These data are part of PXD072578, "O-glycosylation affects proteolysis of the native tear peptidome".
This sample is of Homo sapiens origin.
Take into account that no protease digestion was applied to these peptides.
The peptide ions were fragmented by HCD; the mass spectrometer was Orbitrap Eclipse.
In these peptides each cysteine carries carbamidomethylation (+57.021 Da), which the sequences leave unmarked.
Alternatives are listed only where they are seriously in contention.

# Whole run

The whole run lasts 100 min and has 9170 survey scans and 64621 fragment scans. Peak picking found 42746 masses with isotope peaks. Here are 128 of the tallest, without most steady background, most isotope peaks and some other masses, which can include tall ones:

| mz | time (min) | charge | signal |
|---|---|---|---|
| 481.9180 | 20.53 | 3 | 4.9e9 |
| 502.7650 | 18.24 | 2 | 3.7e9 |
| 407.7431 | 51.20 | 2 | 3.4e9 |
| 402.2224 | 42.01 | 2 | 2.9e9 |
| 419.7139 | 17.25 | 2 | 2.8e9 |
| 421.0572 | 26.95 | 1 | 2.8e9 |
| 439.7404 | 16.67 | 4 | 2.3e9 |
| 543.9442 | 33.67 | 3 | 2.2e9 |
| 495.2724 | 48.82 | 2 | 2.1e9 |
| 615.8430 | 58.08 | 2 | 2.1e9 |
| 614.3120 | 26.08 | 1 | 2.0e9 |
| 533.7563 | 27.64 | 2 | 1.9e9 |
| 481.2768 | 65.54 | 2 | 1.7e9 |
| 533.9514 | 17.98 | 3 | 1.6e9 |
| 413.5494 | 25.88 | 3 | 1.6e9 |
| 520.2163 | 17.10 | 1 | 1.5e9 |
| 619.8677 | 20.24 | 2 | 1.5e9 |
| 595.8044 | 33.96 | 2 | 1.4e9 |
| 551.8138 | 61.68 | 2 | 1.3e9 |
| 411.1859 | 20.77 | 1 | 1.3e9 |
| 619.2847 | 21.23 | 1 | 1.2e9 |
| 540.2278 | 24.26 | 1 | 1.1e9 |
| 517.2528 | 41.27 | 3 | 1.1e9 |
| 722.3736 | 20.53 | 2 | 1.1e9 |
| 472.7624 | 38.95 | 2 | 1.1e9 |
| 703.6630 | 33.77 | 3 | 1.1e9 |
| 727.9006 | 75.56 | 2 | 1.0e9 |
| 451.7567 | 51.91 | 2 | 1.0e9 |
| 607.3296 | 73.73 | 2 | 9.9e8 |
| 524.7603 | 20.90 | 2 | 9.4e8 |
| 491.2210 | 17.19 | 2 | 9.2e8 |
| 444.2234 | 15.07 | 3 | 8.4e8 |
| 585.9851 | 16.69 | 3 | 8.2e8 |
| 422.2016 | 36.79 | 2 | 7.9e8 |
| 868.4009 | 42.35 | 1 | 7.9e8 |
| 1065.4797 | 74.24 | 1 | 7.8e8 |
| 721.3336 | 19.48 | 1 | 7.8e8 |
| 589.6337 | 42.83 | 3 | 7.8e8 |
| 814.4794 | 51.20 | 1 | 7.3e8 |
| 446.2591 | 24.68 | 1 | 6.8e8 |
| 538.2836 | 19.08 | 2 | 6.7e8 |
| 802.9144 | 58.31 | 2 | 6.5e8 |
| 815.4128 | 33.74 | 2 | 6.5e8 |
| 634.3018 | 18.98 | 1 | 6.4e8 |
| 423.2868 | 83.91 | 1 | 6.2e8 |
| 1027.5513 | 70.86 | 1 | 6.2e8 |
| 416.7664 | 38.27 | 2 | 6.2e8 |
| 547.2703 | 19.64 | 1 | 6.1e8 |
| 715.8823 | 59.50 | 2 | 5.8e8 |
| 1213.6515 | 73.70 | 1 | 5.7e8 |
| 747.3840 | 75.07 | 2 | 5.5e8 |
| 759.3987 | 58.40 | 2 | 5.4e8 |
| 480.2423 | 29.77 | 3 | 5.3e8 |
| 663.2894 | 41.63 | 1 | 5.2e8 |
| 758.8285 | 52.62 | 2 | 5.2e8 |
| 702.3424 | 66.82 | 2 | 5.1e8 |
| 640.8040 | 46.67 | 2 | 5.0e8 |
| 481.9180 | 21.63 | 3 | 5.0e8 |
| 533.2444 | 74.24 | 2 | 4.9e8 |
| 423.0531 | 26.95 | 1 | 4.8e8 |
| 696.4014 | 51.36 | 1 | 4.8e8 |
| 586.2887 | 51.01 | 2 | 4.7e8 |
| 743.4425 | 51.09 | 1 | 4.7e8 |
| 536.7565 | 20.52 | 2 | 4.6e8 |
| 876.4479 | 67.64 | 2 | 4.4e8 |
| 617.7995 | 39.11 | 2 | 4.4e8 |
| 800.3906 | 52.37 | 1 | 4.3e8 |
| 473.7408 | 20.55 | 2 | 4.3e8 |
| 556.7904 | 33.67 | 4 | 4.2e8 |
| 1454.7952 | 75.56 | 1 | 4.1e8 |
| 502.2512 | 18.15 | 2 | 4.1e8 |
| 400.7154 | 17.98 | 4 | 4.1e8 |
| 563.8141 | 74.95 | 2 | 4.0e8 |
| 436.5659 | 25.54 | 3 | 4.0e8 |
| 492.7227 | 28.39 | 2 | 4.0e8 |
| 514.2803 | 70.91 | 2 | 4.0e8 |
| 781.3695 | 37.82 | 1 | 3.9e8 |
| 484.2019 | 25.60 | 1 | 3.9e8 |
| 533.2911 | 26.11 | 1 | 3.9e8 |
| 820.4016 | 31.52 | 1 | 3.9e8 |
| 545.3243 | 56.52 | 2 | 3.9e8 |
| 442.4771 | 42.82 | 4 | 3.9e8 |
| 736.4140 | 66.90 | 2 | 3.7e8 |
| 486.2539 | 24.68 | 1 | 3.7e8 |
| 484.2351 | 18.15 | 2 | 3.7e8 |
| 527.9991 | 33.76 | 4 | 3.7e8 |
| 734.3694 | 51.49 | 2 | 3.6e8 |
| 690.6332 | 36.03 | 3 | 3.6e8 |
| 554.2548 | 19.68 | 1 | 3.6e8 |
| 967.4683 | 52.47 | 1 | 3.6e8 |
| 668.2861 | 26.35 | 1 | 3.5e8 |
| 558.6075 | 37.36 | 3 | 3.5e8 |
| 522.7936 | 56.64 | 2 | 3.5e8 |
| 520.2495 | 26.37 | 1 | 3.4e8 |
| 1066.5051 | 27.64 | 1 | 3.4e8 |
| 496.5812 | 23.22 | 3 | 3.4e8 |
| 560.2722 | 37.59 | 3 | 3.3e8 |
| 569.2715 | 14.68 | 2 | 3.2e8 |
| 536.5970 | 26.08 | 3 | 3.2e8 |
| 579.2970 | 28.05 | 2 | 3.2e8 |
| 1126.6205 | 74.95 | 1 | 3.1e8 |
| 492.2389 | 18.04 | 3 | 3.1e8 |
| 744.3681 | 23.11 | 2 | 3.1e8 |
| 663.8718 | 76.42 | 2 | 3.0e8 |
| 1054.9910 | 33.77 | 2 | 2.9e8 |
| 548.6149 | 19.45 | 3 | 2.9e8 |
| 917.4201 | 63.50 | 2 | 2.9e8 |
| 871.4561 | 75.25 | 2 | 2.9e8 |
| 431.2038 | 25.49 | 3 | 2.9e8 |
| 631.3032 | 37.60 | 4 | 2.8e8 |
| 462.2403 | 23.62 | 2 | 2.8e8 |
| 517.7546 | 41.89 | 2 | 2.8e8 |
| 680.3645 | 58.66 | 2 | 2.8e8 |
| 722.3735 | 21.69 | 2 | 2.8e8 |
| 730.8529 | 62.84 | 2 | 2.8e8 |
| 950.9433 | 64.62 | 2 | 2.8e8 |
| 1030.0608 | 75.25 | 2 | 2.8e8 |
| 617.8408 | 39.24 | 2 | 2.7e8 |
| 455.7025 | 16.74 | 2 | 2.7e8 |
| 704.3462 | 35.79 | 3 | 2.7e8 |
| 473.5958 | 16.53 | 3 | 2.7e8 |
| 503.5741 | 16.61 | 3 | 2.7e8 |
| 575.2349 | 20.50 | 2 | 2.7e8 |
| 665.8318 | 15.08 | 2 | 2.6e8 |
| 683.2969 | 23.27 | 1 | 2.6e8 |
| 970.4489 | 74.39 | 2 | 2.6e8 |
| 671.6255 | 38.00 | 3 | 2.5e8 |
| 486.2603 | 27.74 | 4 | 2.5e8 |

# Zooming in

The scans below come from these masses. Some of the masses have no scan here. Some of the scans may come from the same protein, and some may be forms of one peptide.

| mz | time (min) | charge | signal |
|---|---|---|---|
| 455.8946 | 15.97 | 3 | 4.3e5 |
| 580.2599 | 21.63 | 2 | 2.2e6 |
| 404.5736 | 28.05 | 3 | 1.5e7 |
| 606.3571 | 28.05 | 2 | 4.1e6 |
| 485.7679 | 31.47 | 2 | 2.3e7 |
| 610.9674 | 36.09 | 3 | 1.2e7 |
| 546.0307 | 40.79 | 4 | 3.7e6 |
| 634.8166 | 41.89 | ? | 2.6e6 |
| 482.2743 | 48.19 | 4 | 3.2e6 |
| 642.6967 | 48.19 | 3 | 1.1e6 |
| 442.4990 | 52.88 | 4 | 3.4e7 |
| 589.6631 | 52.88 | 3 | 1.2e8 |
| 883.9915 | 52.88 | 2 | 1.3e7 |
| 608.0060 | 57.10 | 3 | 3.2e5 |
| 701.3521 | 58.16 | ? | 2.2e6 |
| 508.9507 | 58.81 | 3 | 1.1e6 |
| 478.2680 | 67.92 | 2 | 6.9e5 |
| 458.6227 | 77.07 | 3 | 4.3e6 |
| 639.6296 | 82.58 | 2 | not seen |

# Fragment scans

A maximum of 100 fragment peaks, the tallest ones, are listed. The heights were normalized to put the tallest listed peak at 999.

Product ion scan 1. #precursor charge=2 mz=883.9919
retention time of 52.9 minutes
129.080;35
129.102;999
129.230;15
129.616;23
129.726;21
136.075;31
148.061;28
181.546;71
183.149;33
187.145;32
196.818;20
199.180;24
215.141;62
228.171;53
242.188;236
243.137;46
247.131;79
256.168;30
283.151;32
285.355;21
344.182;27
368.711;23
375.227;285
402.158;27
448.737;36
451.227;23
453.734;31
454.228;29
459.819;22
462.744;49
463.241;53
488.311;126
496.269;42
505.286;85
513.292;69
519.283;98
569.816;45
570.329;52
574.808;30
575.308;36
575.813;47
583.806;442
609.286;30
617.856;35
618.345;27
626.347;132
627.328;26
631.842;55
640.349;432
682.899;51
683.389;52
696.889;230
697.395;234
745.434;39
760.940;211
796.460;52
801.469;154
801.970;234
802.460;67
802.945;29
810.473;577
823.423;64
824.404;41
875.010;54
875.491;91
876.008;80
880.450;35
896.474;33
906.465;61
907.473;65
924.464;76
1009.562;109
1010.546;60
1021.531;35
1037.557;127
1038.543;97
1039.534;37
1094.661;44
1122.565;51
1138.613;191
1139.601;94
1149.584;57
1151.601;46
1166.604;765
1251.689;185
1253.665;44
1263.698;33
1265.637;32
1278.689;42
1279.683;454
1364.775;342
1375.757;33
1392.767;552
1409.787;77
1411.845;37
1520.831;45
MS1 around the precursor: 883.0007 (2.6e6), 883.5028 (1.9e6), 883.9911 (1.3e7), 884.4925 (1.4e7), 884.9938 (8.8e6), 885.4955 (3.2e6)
Assignment: KNNRFYTIEILKVE
Match probability: 99%
Ion assignments: 148.061 (y1 +E); 247.131 (y2 +V); 375.227 (y3 +K); 488.311 (y4 +L); 513.292 (b4); 823.423 (b6 +FY); 924.464 (b7 +T); 462.744 (b7^2); 1037.557 (b8 +I); 519.283 (b8^2); 1166.604 (b9 +E); 583.806 (b9^2); 1279.683 (b10 +I); 640.349 (b10^2); 1392.767 (b11 +L); 696.889 (b11^2); 760.940 (b12^2 +K); 810.473 (b13^2 +V); 697.395 (y11-NH3^2); 496.269 (b4-NH3); 906.465 (b7-H2O); 453.734 (b7-H2O^2); 454.228 (b7-NH3^2); 1149.584 (b9-NH3); 574.808 (b9-H2O^2); 631.842 (b10-NH3^2); 1375.757 (b11-NH3); 801.469 (b13-H2O^2); 801.970 (b13-NH3^2); 896.474 (a7); 1009.562 (a8); 1138.613 (a9); 1251.689 (a10); 1364.775 (a11); 875.491 (parent-NH3^2); 187.145 (TI-CO internal); 215.141 (TI internal); 228.171 (KV internal); 242.188 (LK internal); 243.137 (IE internal); 344.182 (TIE internal); 136.075 (immonium Y); 575.308 (b9-H2O^2+i); 575.813 (b9-H2O^2+2i); 907.473 (b7-H2O+i)

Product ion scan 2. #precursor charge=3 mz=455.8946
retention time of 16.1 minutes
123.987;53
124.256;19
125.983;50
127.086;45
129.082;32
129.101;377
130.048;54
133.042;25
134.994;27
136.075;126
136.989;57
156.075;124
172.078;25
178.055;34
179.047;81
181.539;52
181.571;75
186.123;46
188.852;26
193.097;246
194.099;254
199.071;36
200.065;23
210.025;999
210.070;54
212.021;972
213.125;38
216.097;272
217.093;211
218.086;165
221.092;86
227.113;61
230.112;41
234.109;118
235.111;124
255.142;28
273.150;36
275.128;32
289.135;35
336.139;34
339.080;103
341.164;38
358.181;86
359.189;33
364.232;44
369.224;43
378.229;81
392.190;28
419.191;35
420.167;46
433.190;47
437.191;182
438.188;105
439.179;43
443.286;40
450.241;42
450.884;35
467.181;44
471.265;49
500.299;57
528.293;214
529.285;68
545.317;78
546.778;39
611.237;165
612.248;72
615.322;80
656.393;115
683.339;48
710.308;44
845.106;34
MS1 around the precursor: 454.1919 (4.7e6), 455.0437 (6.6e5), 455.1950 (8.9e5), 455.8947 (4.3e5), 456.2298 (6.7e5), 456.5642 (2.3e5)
Assignment: SRNLGKVGSKCC
Match probability: 90%
Ion assignments: 179.047 (y1 +C); 339.080 (y2 +C); 467.181 (y3 +K); 611.237 (y5 +GS); 710.308 (y6 +V); 358.181 (b3 +SRN); 471.265 (b4 +L); 528.293 (b5 +G); 656.393 (b6 +K); 378.229 (b7^2 +V); 227.113 (b2-NH3); 341.164 (b3-NH3); 369.224 (b7-H2O^2); 500.299 (a5); 683.339 (parent^2); 133.042 (immonium C(cam))

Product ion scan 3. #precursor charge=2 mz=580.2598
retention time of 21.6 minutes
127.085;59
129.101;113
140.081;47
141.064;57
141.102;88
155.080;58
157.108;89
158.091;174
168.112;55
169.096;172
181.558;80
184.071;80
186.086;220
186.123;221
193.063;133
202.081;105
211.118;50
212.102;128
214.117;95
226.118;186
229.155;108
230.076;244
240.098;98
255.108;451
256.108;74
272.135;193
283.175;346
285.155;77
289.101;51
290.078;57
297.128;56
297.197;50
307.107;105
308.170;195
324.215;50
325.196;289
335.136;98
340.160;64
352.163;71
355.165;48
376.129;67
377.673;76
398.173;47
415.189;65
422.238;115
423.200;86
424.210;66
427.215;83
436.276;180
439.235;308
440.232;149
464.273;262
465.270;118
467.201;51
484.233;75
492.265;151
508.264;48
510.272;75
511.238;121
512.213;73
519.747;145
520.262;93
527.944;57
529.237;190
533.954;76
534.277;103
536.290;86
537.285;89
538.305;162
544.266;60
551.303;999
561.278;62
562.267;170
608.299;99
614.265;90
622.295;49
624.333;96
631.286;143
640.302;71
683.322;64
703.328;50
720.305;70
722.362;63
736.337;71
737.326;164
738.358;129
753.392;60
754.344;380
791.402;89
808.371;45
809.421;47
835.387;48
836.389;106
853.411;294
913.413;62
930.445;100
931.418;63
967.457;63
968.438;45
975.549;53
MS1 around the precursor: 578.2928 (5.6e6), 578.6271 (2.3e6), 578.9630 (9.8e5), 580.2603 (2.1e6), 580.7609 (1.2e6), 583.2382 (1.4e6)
Assignment: not identified

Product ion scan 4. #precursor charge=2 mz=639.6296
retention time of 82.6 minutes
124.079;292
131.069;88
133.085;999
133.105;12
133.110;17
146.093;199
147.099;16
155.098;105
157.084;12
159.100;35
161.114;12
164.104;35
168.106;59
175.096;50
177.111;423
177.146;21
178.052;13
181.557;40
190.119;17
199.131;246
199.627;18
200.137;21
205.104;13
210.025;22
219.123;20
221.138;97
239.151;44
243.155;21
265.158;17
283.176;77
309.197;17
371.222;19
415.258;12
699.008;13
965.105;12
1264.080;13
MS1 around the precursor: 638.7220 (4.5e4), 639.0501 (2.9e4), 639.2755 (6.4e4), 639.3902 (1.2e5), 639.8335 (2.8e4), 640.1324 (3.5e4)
Assignment: none found

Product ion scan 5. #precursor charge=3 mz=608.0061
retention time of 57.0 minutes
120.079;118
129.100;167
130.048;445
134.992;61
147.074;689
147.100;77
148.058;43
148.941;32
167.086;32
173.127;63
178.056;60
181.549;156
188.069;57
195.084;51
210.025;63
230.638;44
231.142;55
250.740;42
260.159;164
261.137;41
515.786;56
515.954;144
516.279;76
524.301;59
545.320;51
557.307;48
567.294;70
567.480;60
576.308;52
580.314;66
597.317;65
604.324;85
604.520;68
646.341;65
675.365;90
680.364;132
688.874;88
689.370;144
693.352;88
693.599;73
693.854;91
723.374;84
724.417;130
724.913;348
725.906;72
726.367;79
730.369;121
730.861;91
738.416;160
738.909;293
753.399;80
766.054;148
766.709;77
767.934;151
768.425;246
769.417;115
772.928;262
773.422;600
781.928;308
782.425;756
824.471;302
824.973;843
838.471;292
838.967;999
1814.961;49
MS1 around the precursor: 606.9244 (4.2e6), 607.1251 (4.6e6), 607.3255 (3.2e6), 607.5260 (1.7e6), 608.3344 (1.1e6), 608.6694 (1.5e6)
Assignment: no confident match

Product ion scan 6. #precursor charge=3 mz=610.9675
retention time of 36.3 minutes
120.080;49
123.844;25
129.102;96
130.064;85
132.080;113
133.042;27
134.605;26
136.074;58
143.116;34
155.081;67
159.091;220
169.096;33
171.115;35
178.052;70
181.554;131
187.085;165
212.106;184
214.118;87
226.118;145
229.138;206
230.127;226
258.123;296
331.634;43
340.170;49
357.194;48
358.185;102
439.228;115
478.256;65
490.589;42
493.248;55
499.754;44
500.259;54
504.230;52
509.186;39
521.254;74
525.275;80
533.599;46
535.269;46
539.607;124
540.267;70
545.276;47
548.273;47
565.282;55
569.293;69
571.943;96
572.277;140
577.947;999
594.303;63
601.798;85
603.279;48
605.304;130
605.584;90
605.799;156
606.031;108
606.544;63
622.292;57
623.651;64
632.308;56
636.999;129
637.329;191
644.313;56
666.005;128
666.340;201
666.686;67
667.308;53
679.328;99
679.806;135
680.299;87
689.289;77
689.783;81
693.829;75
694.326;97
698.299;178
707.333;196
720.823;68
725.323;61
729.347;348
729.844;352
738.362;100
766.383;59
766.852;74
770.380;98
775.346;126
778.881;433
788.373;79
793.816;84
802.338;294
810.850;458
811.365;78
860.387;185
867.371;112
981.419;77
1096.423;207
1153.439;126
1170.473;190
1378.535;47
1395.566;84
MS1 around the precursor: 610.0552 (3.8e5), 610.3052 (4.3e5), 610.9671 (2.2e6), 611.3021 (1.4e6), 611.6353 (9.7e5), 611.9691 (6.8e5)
Assignment: no confident match

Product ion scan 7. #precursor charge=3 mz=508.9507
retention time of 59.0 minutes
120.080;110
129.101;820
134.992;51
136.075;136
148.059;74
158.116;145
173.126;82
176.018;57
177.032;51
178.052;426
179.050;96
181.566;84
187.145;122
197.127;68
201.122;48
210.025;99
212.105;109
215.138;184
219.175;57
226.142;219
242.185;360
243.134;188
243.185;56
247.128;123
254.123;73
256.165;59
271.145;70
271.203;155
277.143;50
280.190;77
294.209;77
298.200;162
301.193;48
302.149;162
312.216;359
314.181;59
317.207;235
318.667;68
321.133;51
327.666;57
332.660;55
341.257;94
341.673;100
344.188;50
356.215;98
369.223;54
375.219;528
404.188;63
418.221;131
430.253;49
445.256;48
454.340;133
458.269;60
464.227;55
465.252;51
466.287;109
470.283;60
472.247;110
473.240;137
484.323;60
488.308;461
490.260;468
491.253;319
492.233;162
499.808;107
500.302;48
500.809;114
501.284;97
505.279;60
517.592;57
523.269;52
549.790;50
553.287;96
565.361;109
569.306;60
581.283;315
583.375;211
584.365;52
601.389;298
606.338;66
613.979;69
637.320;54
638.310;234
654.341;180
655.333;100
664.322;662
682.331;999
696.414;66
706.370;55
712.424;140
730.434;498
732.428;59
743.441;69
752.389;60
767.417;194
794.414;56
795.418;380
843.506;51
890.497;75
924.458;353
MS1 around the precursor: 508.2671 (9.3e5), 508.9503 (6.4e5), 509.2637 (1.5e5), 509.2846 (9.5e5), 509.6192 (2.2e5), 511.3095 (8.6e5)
Against scan 1, the neutral mass is about 242.14 Da lighter. The peaks in common include that scan's y1, y2, y3 and y4. Moved by the same mass, divided by the ion's charge: that scan's b6 to 581.283 (b4 here), b7 to 682.331 (b5 here), b7^2 to 341.673 (b5^2 here), b8 to 795.418 (b6 here), b9 to 924.458 (b7 here).
Assignment: NRFYTIEILKVE
Match probability: 99%
Ion assignments: 148.059 (y1 +E); 247.128 (y2 +V); 375.219 (y3 +K); 488.308 (y4 +L); 601.389 (y5 +I); 730.434 (y6 +E); 843.506 (y7 +I); 418.221 (b3 +NRF); 581.283 (b4 +Y); 682.331 (b5 +T); 341.673 (b5^2); 795.418 (b6 +I); 924.458 (b7 +E); 583.375 (y5-H2O); 584.365 (y5-NH3); 712.424 (y6-H2O); 254.123 (b2-NH3); 664.322 (b5-H2O); 332.660 (b5-H2O^2); 553.287 (a4); 767.417 (a6); 341.257 (LKV internal); 356.215 (IEI internal); 454.340 (ILKV internal); 120.080 (immonium F); 136.075 (immonium Y)

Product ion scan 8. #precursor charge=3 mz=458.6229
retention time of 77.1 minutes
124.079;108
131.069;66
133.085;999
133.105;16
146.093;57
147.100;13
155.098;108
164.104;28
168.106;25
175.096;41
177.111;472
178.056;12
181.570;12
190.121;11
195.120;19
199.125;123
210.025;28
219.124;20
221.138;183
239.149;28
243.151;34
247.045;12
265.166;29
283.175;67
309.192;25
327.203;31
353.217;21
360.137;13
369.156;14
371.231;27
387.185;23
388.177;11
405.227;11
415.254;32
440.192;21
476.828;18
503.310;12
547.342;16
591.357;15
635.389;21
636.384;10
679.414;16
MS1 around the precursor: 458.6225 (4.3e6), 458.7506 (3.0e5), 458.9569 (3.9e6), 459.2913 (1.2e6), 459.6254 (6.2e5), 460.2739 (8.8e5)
Assignment: unassigned

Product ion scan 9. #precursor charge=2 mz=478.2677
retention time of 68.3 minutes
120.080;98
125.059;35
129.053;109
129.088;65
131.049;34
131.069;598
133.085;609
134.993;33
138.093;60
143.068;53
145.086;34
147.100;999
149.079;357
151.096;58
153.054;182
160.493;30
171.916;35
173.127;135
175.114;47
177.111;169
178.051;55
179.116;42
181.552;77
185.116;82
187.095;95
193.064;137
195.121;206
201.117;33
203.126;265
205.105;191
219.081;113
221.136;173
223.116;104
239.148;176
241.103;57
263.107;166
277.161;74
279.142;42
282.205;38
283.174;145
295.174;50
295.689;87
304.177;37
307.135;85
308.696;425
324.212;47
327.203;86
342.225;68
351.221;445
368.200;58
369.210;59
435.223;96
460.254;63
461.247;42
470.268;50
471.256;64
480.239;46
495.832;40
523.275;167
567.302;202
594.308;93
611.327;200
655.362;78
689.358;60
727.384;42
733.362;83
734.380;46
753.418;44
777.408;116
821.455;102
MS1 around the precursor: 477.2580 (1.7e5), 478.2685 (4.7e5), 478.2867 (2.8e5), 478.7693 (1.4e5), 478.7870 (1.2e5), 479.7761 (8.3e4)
Assignment: unknown

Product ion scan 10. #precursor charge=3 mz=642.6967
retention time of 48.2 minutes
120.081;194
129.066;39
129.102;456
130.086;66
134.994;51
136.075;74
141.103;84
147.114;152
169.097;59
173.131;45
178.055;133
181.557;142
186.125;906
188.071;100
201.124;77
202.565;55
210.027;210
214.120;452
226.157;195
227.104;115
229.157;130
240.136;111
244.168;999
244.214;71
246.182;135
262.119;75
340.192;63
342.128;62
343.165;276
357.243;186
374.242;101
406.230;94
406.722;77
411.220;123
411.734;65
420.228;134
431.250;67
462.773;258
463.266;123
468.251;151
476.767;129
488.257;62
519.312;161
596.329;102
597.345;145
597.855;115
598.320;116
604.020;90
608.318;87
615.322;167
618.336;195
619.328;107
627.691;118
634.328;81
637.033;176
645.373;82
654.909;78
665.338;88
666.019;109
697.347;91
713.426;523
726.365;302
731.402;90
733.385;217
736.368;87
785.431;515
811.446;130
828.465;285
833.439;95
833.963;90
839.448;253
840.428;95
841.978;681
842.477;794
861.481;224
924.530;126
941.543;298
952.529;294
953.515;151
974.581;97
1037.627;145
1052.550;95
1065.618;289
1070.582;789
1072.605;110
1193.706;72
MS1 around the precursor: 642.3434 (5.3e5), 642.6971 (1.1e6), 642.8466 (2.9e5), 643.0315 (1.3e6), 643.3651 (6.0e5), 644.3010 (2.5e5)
Assignment: [Gln->pyro-Glu]-QDNTRKIIIKNFDIPK
Match probability: 99%
Ion assignments: 147.114 (y1 +K); 244.168 (y2 +P); 357.243 (y3 +I); 733.385 (y6 +NFD); 861.481 (y7 +K); 431.250 (y7^2); 974.581 (y8 +I); 726.365 (b6); 839.448 (b7 +I); 420.228 (b7^2); 952.529 (b8 +I); 476.767 (b8^2); 1065.618 (b9 +I); 1193.706 (b10 +K); 597.345 (b10^2); 785.431 (b13^2 +NFD); 841.978 (b14^2 +I); 129.102 (y1-H2O); 130.086 (y1-NH3); 226.157 (y2-H2O); 411.220 (b7-H2O^2); 468.251 (b8-NH3^2); 645.373 (b11-H2O^2); 833.439 (b14-NH3^2); 811.446 (a7); 924.530 (a8); 637.033 (parent-NH3^3); 120.081 (immonium F); 842.477 (b14^2+i)

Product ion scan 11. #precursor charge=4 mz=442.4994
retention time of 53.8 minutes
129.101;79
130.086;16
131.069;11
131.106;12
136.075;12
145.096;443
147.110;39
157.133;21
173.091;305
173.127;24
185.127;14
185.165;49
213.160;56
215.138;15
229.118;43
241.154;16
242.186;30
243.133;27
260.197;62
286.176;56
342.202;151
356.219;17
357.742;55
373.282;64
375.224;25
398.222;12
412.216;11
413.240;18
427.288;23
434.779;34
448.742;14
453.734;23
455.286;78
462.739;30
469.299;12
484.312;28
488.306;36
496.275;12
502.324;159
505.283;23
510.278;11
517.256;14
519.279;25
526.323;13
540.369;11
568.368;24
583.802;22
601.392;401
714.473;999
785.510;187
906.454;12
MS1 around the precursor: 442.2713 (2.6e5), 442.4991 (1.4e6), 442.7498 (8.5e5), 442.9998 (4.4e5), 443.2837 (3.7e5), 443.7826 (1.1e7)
Same neutral mass as scan 1, at another charge. Shared peaks include scan 1's b7^2, b8^2, b9^2, y3 and y4.
Assignment: KNNRFYTIEILKVE
Match probability: 90%
Ion assignments: 375.224 (y3 +KVE); 488.306 (y4 +L); 601.392 (y5 +I); 412.216 (b6^2); 462.739 (b7^2 +T); 519.279 (b8^2 +I); 583.802 (b9^2 +E); 229.118 (y2-H2O); 906.454 (b7-H2O); 453.734 (b7-H2O^2); 510.278 (b8-H2O^2); 136.075 (immonium Y)

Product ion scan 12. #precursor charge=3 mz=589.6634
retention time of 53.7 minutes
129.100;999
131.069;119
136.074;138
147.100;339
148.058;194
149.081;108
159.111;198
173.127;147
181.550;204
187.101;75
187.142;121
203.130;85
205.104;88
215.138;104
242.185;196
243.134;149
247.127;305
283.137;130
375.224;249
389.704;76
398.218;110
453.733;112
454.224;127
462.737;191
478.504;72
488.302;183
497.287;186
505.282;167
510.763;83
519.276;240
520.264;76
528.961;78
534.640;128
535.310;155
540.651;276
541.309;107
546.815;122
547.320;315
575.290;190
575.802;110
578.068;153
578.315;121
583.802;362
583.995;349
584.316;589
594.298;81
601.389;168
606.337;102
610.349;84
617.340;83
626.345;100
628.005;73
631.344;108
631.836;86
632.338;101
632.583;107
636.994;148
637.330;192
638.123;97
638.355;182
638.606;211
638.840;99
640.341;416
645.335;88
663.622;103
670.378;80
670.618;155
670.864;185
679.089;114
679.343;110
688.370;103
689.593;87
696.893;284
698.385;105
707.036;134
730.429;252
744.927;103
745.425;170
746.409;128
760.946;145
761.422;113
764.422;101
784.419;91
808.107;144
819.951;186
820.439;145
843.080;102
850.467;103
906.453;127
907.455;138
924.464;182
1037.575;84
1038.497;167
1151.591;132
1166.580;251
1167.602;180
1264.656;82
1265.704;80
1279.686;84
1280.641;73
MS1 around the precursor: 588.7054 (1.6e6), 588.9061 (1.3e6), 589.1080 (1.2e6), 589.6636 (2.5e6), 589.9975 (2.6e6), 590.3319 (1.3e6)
The same neutral mass as scan 11, in a different charge state and at about the same time. Recurring here: scan 11's b7^2, b8^2, b9^2, y3, y4 and y5.
Assignment: KNNRFYTIEILKVE
Match probability: 99%
Ion assignments: 148.058 (y1 +E); 247.127 (y2 +V); 375.224 (y3 +K); 488.302 (y4 +L); 601.389 (y5 +I); 730.429 (y6 +E); 819.951 (y13^2); 924.464 (b7); 462.737 (b7^2); 519.276 (b8^2 +I); 1166.580 (b9 +E); 583.802 (b9^2); 1279.686 (b10 +I); 640.341 (b10^2); 696.893 (b11^2 +L); 760.946 (b12^2 +K); 906.453 (b7-H2O); 907.455 (b7-NH3); 453.733 (b7-H2O^2); 454.224 (b7-NH3^2); 510.763 (b8-NH3^2); 575.290 (b9-NH3^2); 631.344 (b10-H2O^2); 631.836 (b10-NH3^2); 688.370 (b11-NH3^2); 583.995 (parent-NH3^3); 136.074 (immonium Y); 632.338 (b10-NH3^2+i)

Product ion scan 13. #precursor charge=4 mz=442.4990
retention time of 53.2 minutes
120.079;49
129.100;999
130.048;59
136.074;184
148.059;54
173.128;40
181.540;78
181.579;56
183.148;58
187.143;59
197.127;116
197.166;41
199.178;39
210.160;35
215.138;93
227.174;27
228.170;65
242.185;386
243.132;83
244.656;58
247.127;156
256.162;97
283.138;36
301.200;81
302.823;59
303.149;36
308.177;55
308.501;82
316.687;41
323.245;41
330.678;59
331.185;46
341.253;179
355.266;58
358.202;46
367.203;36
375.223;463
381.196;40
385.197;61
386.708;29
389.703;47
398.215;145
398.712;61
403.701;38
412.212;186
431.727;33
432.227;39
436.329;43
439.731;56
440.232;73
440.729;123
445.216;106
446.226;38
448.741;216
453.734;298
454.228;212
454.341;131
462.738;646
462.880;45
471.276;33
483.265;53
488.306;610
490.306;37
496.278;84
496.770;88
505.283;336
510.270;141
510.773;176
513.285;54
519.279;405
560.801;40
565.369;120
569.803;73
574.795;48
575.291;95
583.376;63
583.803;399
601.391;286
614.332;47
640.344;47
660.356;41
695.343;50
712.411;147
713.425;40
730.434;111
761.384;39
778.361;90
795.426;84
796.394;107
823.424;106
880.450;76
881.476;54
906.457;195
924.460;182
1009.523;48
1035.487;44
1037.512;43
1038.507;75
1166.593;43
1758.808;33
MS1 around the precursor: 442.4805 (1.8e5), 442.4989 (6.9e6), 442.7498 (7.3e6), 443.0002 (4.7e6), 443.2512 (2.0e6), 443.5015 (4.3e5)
Same neutral mass as scan 12, at another charge. Shared peaks include that scan's b9^2, b10^2, y1, y2, y3, y4, y5 and y6.
Assignment: KNNRFYTIEILKVE
Match probability: 99%
Ion assignments: 148.059 (y1 +E); 247.127 (y2 +V); 375.223 (y3 +K); 488.306 (y4 +L); 244.656 (y4^2); 601.391 (y5 +I); 301.200 (y5^2); 730.434 (y6 +E); 513.285 (b4); 660.356 (b5 +F); 330.678 (b5^2); 823.424 (b6 +Y); 412.212 (b6^2); 924.460 (b7 +T); 462.738 (b7^2); 519.279 (b8^2 +I); 1166.593 (b9 +E); 583.803 (b9^2); 640.344 (b10^2 +I); 130.048 (y1-H2O); 358.202 (y3-NH3); 471.276 (y4-NH3); 583.376 (y5-H2O); 712.411 (y6-H2O); 403.701 (b6-NH3^2); 906.457 (b7-H2O); 453.734 (b7-H2O^2); 454.228 (b7-NH3^2); 510.270 (b8-H2O^2); 510.773 (b8-NH3^2); 574.795 (b9-H2O^2); 575.291 (b9-NH3^2); 795.426 (a6); 187.143 (TI-CO internal); 197.127 (TI-H2O internal); 199.178 (IL-CO internal); 215.138 (TI internal); 227.174 (IL internal); 228.170 (KV internal); 242.185 (LK internal); 243.132 (IE internal); 341.253 (LKV internal); 454.341 (ILKV internal); 120.079 (immonium F); 136.074 (immonium Y)

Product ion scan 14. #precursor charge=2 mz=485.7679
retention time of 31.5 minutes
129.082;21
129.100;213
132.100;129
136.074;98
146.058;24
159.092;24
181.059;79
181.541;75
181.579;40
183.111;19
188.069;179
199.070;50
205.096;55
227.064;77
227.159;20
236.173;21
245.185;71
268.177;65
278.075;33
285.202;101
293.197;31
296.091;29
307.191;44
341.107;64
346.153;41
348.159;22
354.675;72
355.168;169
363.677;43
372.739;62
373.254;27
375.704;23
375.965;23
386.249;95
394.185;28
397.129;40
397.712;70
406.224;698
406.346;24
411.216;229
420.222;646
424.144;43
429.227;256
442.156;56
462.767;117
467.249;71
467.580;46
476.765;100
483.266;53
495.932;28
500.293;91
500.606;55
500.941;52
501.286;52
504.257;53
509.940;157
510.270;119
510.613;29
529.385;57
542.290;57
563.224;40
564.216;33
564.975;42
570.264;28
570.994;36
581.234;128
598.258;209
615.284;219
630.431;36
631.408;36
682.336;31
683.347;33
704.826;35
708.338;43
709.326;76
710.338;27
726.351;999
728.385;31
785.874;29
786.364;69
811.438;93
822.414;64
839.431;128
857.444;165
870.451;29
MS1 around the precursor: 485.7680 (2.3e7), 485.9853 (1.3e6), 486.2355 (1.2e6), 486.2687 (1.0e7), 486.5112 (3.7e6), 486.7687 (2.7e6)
Relative to scan 10, the neutral mass is about 955.55 Da lighter. Recurring here: that scan's b6, b7 and b7^2.
Assignment: [Gln->pyro-Glu]-QDNTRKII
Match probability: 99%
Ion assignments: 132.100 (y1 +I); 245.185 (y2 +I); 529.385 (y4 +RK); 630.431 (y5 +T); 372.739 (y6^2 +N); 227.064 (b2 +[Gln->pyro-Glu]-QD); 341.107 (b3 +N); 442.156 (b4 +T); 598.258 (b5 +R); 726.351 (b6 +K); 363.677 (b6^2); 839.431 (b7 +I); 420.222 (b7^2); 424.144 (b4-H2O); 581.234 (b5-NH3); 708.338 (b6-H2O); 709.326 (b6-NH3); 354.675 (b6-H2O^2); 355.168 (b6-NH3^2); 822.414 (b7-NH3); 411.216 (b7-H2O^2); 199.070 (a2); 570.264 (a5); 811.438 (a7); 476.765 (parent-H2O^2); 285.202 (RK internal); 386.249 (TRK internal); 500.293 (NTRK internal)

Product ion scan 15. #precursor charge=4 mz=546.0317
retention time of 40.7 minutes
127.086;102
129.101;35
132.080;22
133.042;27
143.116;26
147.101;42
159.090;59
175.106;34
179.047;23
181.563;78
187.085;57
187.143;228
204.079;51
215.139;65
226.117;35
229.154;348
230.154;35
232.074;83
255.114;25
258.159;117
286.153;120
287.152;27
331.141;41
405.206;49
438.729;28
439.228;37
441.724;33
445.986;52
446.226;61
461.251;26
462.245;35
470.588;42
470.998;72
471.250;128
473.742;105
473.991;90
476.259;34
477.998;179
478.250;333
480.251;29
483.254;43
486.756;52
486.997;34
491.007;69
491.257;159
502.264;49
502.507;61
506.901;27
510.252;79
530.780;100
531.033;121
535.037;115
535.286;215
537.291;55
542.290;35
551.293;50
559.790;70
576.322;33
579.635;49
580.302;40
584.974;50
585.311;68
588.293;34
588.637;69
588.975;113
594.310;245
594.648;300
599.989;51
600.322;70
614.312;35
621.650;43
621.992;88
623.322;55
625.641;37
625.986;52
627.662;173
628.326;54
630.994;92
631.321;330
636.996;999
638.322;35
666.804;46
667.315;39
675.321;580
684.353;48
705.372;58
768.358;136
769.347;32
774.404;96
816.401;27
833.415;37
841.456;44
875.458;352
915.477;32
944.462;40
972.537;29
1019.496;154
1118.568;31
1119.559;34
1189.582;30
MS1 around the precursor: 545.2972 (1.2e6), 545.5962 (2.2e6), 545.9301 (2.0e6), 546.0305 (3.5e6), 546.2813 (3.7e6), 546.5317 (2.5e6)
Assignment: unassigned

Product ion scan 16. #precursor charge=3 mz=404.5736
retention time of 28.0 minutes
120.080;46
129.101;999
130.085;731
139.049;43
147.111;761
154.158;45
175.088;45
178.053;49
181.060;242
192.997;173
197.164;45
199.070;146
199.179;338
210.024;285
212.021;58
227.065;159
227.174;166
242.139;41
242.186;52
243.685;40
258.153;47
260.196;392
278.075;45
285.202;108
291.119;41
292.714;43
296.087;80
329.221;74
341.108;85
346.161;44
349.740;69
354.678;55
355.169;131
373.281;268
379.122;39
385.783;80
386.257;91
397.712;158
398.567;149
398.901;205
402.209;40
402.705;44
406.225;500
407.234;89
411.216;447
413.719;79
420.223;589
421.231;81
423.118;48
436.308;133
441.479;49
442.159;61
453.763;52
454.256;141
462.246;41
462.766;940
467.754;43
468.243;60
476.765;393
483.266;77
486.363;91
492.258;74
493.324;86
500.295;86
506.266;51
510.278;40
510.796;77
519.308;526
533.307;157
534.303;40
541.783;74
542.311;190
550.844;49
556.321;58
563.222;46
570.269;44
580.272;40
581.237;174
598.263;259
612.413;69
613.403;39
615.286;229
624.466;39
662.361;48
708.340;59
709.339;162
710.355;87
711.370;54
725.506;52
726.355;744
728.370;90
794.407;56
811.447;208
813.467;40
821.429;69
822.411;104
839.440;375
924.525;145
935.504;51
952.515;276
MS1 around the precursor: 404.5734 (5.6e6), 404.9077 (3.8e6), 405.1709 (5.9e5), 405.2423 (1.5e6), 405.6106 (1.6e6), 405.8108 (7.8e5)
Relative to scan 14, the neutral mass is about 241.18 Da heavier. Shared peaks include scan 14's b2, b3, b4, b5, b6, b7 and b7^2. Moved by the same mass, divided by the ion's charge: that scan's y1 to 373.281 (y3 here), y2 to 486.363 (y4 here), y6^2 to 493.324 (y8^2 here).
Assignment: [Gln->pyro-Glu]-QDNTRKIIIK
Match probability: 99%
Ion assignments: 147.111 (y1 +K); 260.196 (y2 +I); 373.281 (y3 +I); 486.363 (y4 +I); 243.685 (y4^2); 385.783 (y6^2 +RK); 436.308 (y7^2 +T); 493.324 (y8^2 +N); 329.221 (y8^3); 550.844 (y9^2 +D); 227.065 (b2 +[Gln->pyro-Glu]-QD); 341.108 (b3 +N); 442.159 (b4 +T); 598.263 (b5 +R); 726.355 (b6 +K); 839.440 (b7 +I); 420.223 (b7^2); 952.515 (b8 +I); 476.765 (b8^2); 533.307 (b9^2 +I); 129.101 (y1-H2O); 130.085 (y1-NH3); 242.186 (y2-H2O); 581.237 (b5-NH3); 291.119 (b5-NH3^2); 708.340 (b6-H2O); 709.339 (b6-NH3); 354.678 (b6-H2O^2); 355.169 (b6-NH3^2); 821.429 (b7-H2O); 822.411 (b7-NH3); 411.216 (b7-H2O^2); 935.504 (b8-NH3); 467.754 (b8-H2O^2); 468.243 (b8-NH3^2); 199.070 (a2); 811.447 (a7); 924.525 (a8); 398.567 (parent-H2O^3); 398.901 (parent-NH3^3); 199.179 (II-CO internal); 227.174 (II internal); 285.202 (RK internal); 500.295 (NTRK internal)

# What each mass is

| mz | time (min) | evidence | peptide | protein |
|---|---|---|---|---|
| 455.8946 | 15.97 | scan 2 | SRNLGKVGSKCC | ALB |
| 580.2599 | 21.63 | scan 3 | no label | - |
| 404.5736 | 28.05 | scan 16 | [Gln->pyro-Glu]-QDNTRKIIIK | PIP |
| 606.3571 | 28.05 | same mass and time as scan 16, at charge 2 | [Gln->pyro-Glu]-QDNTRKIIIK | PIP |
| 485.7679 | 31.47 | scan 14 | [Gln->pyro-Glu]-QDNTRKII | PIP |
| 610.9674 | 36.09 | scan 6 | no label | - |
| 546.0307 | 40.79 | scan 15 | no label | - |
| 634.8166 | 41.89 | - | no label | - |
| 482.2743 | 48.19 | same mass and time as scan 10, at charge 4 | [Gln->pyro-Glu]-QDNTRKIIIKNFDIPK | PIP |
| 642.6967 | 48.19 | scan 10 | [Gln->pyro-Glu]-QDNTRKIIIKNFDIPK | PIP |
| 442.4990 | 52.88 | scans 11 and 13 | KNNRFYTIEILKVE | PIP |
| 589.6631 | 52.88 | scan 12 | KNNRFYTIEILKVE | PIP |
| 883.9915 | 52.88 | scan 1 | KNNRFYTIEILKVE | PIP |
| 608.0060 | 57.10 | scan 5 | no label | - |
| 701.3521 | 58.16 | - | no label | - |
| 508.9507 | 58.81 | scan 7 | NRFYTIEILKVE | PIP |
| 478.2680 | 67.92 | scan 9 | no label | - |
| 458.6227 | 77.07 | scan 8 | no label | - |
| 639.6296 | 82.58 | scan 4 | no label | - |

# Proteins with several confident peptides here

- Scans 1, 7, 10, 11, 12, 13, 14 and 16: 5 peptides of Prolactin-inducible protein (PIP, P12273). These scans cover residues 29-44 and 133-146 of its 146 residues.